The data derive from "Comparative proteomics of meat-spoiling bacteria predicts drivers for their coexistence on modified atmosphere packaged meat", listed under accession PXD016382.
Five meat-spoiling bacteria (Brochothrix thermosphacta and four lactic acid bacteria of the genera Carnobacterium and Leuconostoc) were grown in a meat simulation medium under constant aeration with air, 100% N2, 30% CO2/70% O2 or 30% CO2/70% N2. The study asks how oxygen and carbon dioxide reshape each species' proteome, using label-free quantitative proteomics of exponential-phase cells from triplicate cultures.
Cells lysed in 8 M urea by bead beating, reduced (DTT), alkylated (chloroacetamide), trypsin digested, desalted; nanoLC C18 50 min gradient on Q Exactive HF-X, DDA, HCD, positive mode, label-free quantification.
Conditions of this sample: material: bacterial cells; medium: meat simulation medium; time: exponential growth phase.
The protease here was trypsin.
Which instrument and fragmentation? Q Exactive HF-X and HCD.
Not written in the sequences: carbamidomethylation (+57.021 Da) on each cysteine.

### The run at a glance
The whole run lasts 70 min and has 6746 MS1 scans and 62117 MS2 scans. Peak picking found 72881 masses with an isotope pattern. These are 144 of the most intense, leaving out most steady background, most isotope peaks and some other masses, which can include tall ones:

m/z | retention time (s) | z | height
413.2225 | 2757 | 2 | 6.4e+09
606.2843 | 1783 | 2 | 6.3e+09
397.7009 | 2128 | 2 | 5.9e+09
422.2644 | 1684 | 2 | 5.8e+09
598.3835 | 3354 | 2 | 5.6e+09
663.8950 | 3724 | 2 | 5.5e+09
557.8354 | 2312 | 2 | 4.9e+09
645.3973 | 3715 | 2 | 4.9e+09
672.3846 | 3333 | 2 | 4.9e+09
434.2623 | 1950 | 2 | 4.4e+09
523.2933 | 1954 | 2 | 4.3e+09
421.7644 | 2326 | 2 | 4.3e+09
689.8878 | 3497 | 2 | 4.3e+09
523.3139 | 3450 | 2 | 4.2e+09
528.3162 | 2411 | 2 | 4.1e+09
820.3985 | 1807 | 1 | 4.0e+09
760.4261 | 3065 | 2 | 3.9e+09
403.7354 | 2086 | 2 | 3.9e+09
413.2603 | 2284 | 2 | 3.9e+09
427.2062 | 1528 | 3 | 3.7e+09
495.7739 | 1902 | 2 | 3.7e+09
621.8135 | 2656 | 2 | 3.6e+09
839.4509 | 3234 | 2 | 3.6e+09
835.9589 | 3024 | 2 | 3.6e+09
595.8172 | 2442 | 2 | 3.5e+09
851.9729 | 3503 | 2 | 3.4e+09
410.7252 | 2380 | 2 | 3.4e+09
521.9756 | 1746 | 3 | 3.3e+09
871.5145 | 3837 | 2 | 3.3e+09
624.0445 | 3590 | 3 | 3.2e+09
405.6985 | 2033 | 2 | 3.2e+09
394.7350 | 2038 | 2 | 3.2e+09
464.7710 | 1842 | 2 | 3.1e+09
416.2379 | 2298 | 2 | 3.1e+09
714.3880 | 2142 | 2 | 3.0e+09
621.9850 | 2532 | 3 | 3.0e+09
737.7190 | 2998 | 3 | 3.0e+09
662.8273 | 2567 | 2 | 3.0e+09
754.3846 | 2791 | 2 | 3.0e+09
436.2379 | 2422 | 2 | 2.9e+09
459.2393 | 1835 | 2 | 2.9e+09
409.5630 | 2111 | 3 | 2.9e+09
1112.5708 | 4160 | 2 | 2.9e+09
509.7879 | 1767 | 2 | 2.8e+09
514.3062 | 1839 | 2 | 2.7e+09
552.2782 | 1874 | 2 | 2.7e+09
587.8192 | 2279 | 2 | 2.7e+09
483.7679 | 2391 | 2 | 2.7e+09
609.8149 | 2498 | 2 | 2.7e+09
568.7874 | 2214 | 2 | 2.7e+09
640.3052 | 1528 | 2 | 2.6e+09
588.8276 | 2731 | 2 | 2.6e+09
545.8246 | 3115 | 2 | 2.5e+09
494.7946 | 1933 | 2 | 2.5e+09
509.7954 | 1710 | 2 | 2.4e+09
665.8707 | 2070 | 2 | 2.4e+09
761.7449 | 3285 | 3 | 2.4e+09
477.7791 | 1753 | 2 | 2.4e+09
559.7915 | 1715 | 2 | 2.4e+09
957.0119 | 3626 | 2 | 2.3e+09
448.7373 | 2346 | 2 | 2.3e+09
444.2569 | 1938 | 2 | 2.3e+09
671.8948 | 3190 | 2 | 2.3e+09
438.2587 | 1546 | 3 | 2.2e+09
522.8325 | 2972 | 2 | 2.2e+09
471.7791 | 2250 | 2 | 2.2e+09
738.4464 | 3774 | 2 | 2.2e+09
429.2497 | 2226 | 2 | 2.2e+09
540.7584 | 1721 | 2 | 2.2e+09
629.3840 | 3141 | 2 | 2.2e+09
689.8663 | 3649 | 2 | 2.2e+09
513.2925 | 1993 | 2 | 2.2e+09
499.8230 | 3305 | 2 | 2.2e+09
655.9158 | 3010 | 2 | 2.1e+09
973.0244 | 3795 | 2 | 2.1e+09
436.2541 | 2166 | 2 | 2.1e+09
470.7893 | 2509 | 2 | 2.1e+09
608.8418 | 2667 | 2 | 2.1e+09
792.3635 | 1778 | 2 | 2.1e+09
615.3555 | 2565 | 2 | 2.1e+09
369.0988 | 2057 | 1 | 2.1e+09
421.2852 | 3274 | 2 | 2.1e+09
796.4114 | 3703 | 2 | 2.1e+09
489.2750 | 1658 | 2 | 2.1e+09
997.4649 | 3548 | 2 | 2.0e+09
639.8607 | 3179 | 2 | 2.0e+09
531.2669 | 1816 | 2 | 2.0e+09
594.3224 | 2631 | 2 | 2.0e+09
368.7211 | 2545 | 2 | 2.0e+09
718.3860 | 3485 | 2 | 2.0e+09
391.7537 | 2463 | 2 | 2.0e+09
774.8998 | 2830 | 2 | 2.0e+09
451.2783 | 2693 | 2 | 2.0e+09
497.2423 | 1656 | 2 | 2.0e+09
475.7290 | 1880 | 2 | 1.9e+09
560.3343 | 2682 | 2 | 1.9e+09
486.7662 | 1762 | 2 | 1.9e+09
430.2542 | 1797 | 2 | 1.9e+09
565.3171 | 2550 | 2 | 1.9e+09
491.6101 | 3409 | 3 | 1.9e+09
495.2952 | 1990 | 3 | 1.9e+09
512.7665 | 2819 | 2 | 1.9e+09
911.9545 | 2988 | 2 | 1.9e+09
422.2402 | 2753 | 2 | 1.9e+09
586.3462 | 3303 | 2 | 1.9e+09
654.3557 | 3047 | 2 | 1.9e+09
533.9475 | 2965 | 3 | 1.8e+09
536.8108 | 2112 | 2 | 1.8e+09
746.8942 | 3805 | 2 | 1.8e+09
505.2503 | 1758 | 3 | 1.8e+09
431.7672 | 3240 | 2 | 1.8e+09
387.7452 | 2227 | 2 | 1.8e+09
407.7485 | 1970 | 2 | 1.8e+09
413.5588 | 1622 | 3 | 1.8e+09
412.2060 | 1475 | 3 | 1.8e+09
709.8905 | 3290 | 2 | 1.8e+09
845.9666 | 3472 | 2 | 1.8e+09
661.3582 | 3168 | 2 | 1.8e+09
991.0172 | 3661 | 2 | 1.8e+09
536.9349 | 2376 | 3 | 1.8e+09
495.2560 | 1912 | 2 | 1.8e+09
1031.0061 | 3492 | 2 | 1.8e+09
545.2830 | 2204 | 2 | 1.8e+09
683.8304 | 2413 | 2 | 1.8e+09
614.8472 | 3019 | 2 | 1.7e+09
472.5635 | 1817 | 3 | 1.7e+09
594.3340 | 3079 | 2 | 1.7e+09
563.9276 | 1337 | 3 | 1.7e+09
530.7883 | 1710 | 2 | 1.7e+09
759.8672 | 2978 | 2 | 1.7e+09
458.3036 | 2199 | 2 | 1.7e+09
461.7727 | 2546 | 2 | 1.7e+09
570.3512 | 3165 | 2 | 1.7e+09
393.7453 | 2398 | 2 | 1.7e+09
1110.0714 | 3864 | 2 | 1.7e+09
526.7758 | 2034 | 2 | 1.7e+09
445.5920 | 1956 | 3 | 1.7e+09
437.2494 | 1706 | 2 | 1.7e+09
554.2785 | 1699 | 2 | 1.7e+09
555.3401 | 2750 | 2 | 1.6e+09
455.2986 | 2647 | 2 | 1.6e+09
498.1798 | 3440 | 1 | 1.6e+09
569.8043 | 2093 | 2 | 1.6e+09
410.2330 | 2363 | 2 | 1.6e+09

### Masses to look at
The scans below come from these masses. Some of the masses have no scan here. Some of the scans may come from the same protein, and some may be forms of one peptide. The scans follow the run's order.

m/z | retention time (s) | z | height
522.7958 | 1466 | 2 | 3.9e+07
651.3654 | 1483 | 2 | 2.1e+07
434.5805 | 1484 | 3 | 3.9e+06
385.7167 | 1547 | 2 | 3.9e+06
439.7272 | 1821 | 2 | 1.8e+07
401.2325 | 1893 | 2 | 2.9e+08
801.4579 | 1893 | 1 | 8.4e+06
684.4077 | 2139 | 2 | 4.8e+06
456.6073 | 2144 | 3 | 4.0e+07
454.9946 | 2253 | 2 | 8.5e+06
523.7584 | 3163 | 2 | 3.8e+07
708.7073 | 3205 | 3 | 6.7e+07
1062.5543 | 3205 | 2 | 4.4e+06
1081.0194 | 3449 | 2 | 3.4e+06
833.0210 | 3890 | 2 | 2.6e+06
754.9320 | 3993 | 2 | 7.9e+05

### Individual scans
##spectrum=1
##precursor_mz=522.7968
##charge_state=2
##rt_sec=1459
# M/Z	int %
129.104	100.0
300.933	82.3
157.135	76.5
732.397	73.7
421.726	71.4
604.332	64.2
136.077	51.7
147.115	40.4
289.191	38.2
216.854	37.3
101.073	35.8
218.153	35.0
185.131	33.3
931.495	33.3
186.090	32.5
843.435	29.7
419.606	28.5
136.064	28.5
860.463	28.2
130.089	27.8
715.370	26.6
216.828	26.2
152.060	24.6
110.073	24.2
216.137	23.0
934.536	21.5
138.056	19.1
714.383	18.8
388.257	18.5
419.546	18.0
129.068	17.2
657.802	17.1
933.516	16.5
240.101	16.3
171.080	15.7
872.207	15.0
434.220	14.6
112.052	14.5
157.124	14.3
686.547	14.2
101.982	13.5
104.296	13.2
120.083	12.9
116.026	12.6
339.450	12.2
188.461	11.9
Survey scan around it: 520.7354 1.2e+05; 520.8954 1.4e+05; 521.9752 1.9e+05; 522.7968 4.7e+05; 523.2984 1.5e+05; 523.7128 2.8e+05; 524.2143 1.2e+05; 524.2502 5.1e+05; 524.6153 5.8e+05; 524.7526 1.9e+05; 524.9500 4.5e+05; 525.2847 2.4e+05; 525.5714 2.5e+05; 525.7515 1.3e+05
Fragment ions: 101.073 immonium Q, 129.104 y1-H2O, 130.089 y1-NH3, 147.115 y1, 157.135 a2, 185.131 b2, 218.153 y2, 289.191 y3, 388.257 y4, 421.726 y8-H2O^2, 604.332 y6, 714.383 y7-H2O, 715.370 y7-NH3, 732.397 y7, 843.435 y8-NH3, 860.463 y8, 931.495 y9
Putative peptide: LAQQSEVAAK, probability 99%

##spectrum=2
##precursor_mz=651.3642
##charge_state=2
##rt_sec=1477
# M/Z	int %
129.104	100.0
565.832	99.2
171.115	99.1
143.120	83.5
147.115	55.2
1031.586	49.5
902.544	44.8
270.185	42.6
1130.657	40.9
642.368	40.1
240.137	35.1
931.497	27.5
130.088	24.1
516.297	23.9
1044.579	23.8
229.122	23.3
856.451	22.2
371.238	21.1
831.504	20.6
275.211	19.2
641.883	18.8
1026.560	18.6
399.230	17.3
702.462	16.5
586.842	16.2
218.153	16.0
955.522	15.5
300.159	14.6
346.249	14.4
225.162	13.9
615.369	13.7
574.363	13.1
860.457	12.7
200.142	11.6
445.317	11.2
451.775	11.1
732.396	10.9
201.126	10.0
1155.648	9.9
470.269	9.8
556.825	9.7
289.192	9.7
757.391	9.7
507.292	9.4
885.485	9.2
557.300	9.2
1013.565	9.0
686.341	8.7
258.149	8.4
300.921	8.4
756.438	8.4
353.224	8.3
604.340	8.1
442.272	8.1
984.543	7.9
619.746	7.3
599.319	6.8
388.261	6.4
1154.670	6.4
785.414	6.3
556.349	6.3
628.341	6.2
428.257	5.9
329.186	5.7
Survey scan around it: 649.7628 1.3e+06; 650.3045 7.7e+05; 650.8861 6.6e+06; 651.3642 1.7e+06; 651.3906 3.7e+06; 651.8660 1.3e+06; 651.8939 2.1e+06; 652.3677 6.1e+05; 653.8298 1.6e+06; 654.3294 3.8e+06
Against scan 1, the neutral mass is about 257.13 Da heavier. Recurring here: scan 1's y1, y2, y3, y4, y6, y7, y8 and y9. Moved by the same mass: that scan's b2 to 442.272 (b4 here).
Fragment ions: 129.104 y1-H2O, 130.088 y1-NH3, 147.115 y1, 200.142 y2-H2O, 201.126 y2-NH3, 218.153 y2, 240.137 b2-H2O, 258.149 b2, 289.192 y3, 300.159 EVA internal, 353.224 b3-H2O, 371.238 b3, 388.261 y4, 442.272 b4, 586.842 y11^2, 604.340 y6, 642.368 parent-H2O^2, 732.396 y7, 860.457 y8, 931.497 y9, 1026.560 y10-H2O, 1044.579 y10, 1154.670 y11-H2O, 1155.648 y11-NH3
Putative peptide: EKLAQQSEVAAK, probability 99%
Another precursor seems to contribute: AVVEAEKEVAKK, charge 2, m/z 650.89; its peaks: 171.115 b2, 270.185 b3, 275.211 y2, 346.249 y3, 399.230 b4, 445.317 y4, 470.269 b5, 574.363 y5, 702.462 y6, 831.504 y7, 856.451 b8, 902.544 y8, 955.522 b9, 1031.586 y9, 1130.657 y10

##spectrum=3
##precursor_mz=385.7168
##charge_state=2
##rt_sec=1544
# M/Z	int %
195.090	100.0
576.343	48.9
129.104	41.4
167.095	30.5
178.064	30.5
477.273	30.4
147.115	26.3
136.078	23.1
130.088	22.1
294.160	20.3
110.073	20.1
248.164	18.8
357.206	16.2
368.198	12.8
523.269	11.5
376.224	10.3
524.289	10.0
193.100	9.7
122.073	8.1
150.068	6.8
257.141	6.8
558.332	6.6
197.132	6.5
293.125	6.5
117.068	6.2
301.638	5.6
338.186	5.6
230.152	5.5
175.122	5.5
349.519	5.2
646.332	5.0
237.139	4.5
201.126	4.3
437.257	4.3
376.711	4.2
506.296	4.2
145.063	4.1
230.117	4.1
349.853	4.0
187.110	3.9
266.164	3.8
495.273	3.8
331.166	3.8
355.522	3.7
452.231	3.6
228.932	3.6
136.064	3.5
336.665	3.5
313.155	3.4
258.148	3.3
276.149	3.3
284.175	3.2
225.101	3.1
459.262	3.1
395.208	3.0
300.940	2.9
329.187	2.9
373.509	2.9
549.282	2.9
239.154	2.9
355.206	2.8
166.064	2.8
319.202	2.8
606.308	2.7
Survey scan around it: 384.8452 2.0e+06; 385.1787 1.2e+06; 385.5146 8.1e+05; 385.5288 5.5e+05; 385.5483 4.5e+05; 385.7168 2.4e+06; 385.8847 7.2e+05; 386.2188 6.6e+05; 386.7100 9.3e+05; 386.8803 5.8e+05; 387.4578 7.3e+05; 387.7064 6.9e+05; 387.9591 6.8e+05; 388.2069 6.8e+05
Fragment ions: 110.073 immonium H, 130.088 y1-NH3, 147.115 y1, 187.110 b2, 230.152 a3, 257.141 y4^2, 258.148 b3, 376.711 parent-H2O^2, 395.208 y3-NH3, 495.273 y4-H2O, 606.308 b6-H2O
Putative peptide: SVATHQK, probability 60% or none of these, probability 40%

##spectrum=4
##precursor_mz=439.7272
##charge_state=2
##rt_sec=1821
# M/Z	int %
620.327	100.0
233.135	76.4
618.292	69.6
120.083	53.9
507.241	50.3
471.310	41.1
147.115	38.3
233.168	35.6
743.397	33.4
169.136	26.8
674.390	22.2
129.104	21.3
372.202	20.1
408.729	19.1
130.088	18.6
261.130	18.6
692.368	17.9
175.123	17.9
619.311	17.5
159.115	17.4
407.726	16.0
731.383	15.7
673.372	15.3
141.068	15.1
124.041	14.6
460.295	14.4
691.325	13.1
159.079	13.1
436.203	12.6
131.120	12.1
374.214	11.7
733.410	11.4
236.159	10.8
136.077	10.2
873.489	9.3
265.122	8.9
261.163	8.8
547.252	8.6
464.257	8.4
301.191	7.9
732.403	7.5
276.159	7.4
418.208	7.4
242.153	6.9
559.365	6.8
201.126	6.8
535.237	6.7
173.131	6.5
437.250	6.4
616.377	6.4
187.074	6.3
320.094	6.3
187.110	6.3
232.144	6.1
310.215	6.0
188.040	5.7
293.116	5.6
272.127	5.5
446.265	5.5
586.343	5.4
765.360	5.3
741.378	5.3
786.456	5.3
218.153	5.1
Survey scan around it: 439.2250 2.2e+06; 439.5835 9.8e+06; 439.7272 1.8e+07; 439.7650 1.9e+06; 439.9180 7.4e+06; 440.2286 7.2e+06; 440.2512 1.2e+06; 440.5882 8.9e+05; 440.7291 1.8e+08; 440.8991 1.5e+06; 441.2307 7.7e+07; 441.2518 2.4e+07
Fragment ions: 129.104 y1-H2O, 130.088 y1-NH3, 147.115 y1, 201.126 y2-NH3, 218.153 y2, 320.094 b3, 407.726 parent-CH4SO^2, 446.265 y4, 616.377 y6
Putative peptide: M(ox)DGIEVAK, probability 90%
Another precursor seems to contribute: IQTTSLSDPAKR, charge 3, m/z 439.58; its peaks: 242.153 b2, 471.310 y4, 673.372 y6, 786.456 y7, 873.489 y8

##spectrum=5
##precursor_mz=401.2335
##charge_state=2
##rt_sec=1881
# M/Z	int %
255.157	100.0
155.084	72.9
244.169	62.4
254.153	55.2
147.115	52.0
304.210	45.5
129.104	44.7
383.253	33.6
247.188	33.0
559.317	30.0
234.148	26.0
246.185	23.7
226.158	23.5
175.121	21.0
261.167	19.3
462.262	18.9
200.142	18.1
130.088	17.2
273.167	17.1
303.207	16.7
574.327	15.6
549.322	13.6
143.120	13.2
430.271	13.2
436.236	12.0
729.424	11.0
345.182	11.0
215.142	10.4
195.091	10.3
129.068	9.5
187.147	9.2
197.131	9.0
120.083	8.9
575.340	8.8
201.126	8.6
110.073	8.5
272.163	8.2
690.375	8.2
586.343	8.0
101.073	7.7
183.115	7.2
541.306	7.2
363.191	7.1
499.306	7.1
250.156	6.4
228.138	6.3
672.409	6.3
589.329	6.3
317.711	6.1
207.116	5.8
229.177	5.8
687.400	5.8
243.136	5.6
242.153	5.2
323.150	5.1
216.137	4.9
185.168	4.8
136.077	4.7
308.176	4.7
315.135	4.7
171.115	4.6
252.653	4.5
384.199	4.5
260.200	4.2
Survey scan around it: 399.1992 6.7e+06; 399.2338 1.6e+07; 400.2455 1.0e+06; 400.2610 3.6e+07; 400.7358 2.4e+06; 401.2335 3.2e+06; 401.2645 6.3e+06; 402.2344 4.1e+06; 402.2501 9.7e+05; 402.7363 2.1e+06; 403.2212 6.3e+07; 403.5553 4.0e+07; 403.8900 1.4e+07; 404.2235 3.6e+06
Fragment ions: 101.073 a2, 129.068 b2, 129.104 y1-H2O, 130.088 y1-NH3, 147.115 y1, 226.158 y2-H2O, 242.153 b3, 244.169 y2, 430.271 y4, 541.306 y5-H2O, 559.317 y5, 672.409 y6, 729.424 y7
Putative peptide: AGIESVPK selected as M+1, probability 90%

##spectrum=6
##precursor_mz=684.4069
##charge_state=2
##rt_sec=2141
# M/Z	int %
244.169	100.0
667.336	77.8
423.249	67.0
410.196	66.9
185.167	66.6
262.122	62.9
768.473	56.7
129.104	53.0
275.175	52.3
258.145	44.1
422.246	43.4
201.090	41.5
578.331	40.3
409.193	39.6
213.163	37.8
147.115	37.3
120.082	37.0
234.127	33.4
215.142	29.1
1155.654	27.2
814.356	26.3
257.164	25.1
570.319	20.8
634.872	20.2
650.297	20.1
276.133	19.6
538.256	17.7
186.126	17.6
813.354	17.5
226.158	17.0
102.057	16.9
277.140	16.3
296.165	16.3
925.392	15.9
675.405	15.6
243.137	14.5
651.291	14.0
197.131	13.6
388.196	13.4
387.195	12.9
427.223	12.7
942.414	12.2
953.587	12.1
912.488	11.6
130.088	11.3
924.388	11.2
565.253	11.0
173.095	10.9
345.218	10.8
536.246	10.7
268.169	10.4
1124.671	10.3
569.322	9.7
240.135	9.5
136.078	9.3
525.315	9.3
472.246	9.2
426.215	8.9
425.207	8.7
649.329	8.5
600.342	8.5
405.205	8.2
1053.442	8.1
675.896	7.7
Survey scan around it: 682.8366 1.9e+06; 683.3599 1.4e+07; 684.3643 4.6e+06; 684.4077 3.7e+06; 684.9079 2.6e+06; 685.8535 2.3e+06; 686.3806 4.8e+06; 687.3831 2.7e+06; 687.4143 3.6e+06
Fragment ions: 129.104 y1-H2O, 130.088 y1-NH3, 147.115 y1, 185.167 a2, 213.163 b2, 226.158 y2-H2O, 244.169 y2, 345.218 y3, 472.246 b5, 569.322 y11-H2O^2, 578.331 y11^2, 600.342 b6, 634.872 y12^2, 675.405 parent-H2O^2, 675.896 parent-NH3^2, 768.473 y7, 953.587 y9, 1155.654 y11
Putative peptide: VLSDGKPVNLTPK, probability 99%

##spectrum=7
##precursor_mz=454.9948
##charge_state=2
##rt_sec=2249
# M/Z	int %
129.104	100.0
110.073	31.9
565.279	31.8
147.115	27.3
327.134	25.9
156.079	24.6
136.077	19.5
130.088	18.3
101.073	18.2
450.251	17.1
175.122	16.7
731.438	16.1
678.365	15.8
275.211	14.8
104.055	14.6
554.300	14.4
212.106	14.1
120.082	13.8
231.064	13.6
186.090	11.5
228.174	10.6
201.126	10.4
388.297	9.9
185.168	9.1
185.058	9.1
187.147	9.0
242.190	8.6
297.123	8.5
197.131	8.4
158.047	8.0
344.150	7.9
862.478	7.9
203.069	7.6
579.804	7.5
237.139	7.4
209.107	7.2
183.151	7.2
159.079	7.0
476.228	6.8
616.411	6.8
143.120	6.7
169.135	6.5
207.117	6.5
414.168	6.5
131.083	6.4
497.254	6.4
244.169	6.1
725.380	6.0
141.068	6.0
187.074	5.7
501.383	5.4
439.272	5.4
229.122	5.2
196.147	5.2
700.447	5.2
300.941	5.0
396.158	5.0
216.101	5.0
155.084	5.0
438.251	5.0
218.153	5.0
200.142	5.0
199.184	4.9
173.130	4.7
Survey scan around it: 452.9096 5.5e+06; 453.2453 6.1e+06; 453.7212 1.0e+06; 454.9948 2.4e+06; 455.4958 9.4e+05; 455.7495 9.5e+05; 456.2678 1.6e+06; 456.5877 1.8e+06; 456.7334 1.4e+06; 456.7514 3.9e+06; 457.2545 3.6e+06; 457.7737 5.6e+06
Fragment ions: -
Putative peptide: none found

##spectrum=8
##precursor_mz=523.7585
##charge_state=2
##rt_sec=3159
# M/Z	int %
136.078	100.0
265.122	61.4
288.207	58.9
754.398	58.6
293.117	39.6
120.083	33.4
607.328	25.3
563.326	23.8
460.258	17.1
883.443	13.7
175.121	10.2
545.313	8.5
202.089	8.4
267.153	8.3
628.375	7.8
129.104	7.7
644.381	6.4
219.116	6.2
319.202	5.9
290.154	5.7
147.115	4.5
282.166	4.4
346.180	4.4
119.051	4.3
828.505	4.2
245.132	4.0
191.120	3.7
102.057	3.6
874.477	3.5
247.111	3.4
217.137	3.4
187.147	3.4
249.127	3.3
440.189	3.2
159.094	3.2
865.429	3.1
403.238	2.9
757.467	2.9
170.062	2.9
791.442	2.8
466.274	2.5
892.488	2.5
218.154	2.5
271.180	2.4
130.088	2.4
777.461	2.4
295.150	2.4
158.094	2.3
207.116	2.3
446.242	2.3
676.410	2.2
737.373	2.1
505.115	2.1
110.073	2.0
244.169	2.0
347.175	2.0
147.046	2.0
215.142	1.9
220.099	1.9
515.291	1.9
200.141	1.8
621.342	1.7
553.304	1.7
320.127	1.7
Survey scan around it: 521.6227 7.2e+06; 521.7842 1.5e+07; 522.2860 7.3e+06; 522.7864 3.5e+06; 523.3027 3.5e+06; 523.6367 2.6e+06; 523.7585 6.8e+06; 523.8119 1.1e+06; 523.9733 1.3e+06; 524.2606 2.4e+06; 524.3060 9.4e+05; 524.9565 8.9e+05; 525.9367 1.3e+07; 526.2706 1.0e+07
Fragment ions: 102.057 immonium E, 120.083 immonium F, 136.078 immonium Y, 158.094 y1-NH3, 175.121 y1, 265.122 a2, 267.153 FF-CO internal, 271.180 y2-NH3, 288.207 y2, 293.117 b2, 295.150 FF internal, 320.127 FGD internal, 403.238 y3, 440.189 b3, 460.258 y4, 607.328 y5, 737.373 y6-NH3, 754.398 y6, 865.429 y7-H2O, 883.443 y7
Putative peptide: YEFFGDLR, probability 99%
Another precursor seems to contribute: KLTDGLYTIPFTAK, charge 3, m/z 523.30; its peaks: 147.115 y1, 218.154 y2, 319.202 y3, 466.274 y4, 515.291 b5, 563.326 y5, 628.375 b6, 676.410 y6, 777.461 y7, 791.442 b7, 892.488 b8

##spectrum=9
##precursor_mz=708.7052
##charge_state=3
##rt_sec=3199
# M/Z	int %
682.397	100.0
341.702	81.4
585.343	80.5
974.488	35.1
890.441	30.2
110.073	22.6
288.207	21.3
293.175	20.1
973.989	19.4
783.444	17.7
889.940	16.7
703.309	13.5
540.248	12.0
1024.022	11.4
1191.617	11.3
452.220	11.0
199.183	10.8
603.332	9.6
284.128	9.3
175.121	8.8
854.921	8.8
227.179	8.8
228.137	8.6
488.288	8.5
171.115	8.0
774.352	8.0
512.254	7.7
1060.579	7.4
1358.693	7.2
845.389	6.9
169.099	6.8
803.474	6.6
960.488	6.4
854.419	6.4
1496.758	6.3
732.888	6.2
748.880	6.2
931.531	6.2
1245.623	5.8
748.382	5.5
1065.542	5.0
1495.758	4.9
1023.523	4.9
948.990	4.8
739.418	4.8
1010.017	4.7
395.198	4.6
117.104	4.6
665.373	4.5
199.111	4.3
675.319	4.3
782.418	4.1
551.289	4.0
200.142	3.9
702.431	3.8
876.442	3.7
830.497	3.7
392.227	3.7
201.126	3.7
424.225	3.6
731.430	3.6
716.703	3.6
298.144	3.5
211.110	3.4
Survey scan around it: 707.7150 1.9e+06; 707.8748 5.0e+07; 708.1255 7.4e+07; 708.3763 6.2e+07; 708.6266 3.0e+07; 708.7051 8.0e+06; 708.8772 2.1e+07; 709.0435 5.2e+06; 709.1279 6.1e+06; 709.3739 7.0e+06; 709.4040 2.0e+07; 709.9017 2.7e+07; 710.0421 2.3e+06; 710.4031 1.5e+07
Fragment ions: 175.121 y1, 200.142 a2, 211.110 b2-NH3, 228.137 b2, 603.332 y5, 731.430 y6, 732.888 y13^2, 782.418 y14^2, 830.497 y7, 948.990 y17^2
Putative peptide: VQGFEVGADDYIVKPFSPR, probability 90%
Another precursor seems to contribute: VSDTHYAATWLLHPDAPAVTPPAEIR, charge 4, m/z 707.88; its peaks: 288.207 y2, 488.288 y4, 540.248 b5, 585.343 y5, 682.397 y6, 703.309 b6, 774.352 b7, 783.444 y7, 845.389 b8, 1358.693 b12, 1495.758 b13

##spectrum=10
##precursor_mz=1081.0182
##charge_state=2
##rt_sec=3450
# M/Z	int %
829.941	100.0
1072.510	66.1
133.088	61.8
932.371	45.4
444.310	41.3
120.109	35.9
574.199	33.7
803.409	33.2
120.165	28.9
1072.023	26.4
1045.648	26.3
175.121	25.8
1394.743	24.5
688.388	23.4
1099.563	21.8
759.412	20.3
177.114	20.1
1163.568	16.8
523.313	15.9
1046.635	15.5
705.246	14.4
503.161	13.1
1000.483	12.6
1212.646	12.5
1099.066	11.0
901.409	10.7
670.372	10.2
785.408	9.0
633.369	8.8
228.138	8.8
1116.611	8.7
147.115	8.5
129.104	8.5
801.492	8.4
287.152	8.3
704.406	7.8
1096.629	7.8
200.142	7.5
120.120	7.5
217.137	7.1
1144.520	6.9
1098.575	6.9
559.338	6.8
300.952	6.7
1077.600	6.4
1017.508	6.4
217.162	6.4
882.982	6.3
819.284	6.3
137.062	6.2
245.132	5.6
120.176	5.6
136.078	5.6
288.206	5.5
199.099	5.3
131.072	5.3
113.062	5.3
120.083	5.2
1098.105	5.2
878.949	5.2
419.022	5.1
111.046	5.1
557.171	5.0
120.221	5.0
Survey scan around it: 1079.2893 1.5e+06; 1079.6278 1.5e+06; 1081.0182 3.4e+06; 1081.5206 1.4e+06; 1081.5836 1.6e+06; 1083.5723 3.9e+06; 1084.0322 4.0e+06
Fragment ions: 175.121 y1, 200.142 NI-CO internal, 228.138 NI internal, 288.206 y2, 444.310 y3, 503.161 b4, 557.171 b5-NH3, 559.338 y4, 574.199 b5, 670.372 y5-H2O, 688.388 y5, 705.246 b6, 785.408 y13-H2O^2, 803.409 y6, 819.284 b7, 829.941 y14^2, 878.949 y15-NH3^2, 901.409 y7-NH3, 932.371 b8, 1000.483 y8-NH3, 1017.508 y8, 1072.023 parent-H2O^2, 1072.510 parent-NH3^2, 1098.575 y9-H2O, 1144.520 b10, 1212.646 y10-NH3
Putative peptide: (fo)-MNNDAMNILVVDDEDRIR, probability 85% or none of these, probability 15%

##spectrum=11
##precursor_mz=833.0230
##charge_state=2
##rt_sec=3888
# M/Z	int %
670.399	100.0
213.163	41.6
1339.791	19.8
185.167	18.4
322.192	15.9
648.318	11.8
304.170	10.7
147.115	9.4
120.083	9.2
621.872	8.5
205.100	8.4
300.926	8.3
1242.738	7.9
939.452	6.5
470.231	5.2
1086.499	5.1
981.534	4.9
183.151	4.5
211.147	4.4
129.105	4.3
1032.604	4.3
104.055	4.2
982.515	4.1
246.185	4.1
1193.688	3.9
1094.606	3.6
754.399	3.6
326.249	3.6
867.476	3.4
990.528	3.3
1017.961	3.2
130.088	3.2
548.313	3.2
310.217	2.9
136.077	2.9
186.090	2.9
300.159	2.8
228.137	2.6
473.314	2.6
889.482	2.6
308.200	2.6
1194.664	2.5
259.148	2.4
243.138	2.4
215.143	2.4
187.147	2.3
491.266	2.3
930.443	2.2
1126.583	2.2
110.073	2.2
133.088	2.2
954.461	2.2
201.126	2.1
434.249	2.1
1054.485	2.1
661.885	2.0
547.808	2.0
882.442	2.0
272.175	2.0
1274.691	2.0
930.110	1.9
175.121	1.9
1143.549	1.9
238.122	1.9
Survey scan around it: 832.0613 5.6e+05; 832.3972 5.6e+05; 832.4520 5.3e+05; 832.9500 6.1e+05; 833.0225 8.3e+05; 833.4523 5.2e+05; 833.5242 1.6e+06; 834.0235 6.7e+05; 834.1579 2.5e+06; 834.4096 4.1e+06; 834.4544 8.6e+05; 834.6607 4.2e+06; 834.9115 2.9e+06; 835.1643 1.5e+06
Fragment ions: 120.083 immonium F, 129.105 y1-H2O, 130.088 y1-NH3, 147.115 y1, 183.151 IP-CO internal, 185.167 a2, 211.147 IP internal, 213.163 b2, 228.137 IN internal, 246.185 y2, 308.200 IPP internal, 310.217 VIP internal, 326.249 b3, 473.314 y4, 621.872 y11^2, 661.885 y12-NH3^2, 670.399 y12^2, 1032.604 y9, 1242.738 y11, 1339.791 y12
Putative peptide: IVIPPLGNQFINLVK, probability 90%

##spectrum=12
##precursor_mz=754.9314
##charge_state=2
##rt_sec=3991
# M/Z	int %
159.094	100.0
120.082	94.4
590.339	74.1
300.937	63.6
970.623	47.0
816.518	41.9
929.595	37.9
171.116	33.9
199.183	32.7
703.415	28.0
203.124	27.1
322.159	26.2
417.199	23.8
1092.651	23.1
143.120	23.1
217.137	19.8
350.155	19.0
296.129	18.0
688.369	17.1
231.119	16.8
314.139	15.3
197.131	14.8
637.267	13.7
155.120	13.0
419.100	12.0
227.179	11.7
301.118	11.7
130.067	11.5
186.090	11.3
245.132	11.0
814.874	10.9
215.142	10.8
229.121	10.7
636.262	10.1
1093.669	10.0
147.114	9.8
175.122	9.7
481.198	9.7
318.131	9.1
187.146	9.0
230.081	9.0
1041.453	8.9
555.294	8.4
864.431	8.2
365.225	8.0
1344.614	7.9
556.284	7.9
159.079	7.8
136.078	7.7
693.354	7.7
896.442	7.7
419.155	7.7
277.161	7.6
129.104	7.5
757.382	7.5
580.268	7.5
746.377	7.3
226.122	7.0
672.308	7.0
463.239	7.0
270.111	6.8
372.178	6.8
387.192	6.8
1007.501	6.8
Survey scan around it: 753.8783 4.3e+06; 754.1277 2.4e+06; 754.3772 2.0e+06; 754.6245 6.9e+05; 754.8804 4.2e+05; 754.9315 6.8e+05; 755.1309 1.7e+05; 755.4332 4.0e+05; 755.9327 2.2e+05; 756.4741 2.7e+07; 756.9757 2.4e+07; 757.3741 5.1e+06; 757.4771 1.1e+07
Fragment ions: 120.082 immonium F, 129.104 y1-H2O, 136.078 immonium Y, 147.114 y1, 159.094 immonium W, 203.124 a2, 231.119 b2, 277.161 y2-NH3, 365.225 y3, 417.199 b3, 463.239 WYI internal, 481.198 MWY internal, 580.268 b4, 590.339 y5, 693.354 b5, 703.415 y6, 816.518 y7, 929.595 y8, 1092.651 y9
Putative peptide: VMWYIILPQAFK, probability 99%

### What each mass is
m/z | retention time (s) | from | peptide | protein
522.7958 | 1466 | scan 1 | LAQQSEVAAK | DNA-binding response regulator (A0A7Z8G3W3)
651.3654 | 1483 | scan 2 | EKLAQQSEVAAK | DNA-binding response regulator (A0A7Z8G3W3)
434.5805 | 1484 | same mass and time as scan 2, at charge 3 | EKLAQQSEVAAK | DNA-binding response regulator (A0A7Z8G3W3)
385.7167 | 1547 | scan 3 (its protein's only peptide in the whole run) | SVATHQK (uncertain) | Tyrosine specific protein phosphatases domain-containing protein (A0A7Z8D0M2), if the peptide is right (rests on one peptide)
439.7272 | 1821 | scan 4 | M(ox)DGIEVAK | DNA-binding response regulator (A0A7Z8G3W3)
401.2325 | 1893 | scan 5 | AGIESVPK selected as M+1 | Amino acid ABC transporter permease (A0AAW8RAU6)
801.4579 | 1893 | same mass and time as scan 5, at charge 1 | AGIESVPK selected as M+1 | Amino acid ABC transporter permease (A0AAW8RAU6)
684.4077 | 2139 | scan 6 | VLSDGKPVNLTPK | DNA-binding response regulator (A0A7Z8G3W3)
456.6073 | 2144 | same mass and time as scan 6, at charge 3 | VLSDGKPVNLTPK | DNA-binding response regulator (A0A7Z8G3W3)
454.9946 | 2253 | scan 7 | unknown | -
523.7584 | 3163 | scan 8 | YEFFGDLR | DNA-binding response regulator (A0A7Z8G3W3)
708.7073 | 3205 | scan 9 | VQGFEVGADDYIVKPFSPR | DNA-binding response regulator (A0A7Z8G3W3)
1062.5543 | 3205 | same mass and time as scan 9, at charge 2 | VQGFEVGADDYIVKPFSPR | DNA-binding response regulator (A0A7Z8G3W3)
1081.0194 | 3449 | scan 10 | (fo)-MNNDAMNILVVDDEDRIR | DNA-binding response regulator (A0A7Z8G3W3)
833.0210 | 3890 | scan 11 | IVIPPLGNQFINLVK | Amino acid ABC transporter permease (A0AAW8RAU6)
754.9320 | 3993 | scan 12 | VMWYIILPQAFK | Amino acid ABC transporter permease (A0AAW8RAU6)

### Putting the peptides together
- Scans 1, 2, 4, 6, 8, 9 and 10: 7 peptides of DNA-binding response regulator (CKN69_10505, A0A7Z8G3W3). These scans cover residues 1-18, 62-69, 92-110, 151-163, 191-198 and 209-220 of its 240 residues.
- Scans 5, 11 and 12: 3 peptides of Amino acid ABC transporter permease (MX635_10330, A0AAW8RAU6). These scans cover residues 106-113 and 129-155 of its 215 residues.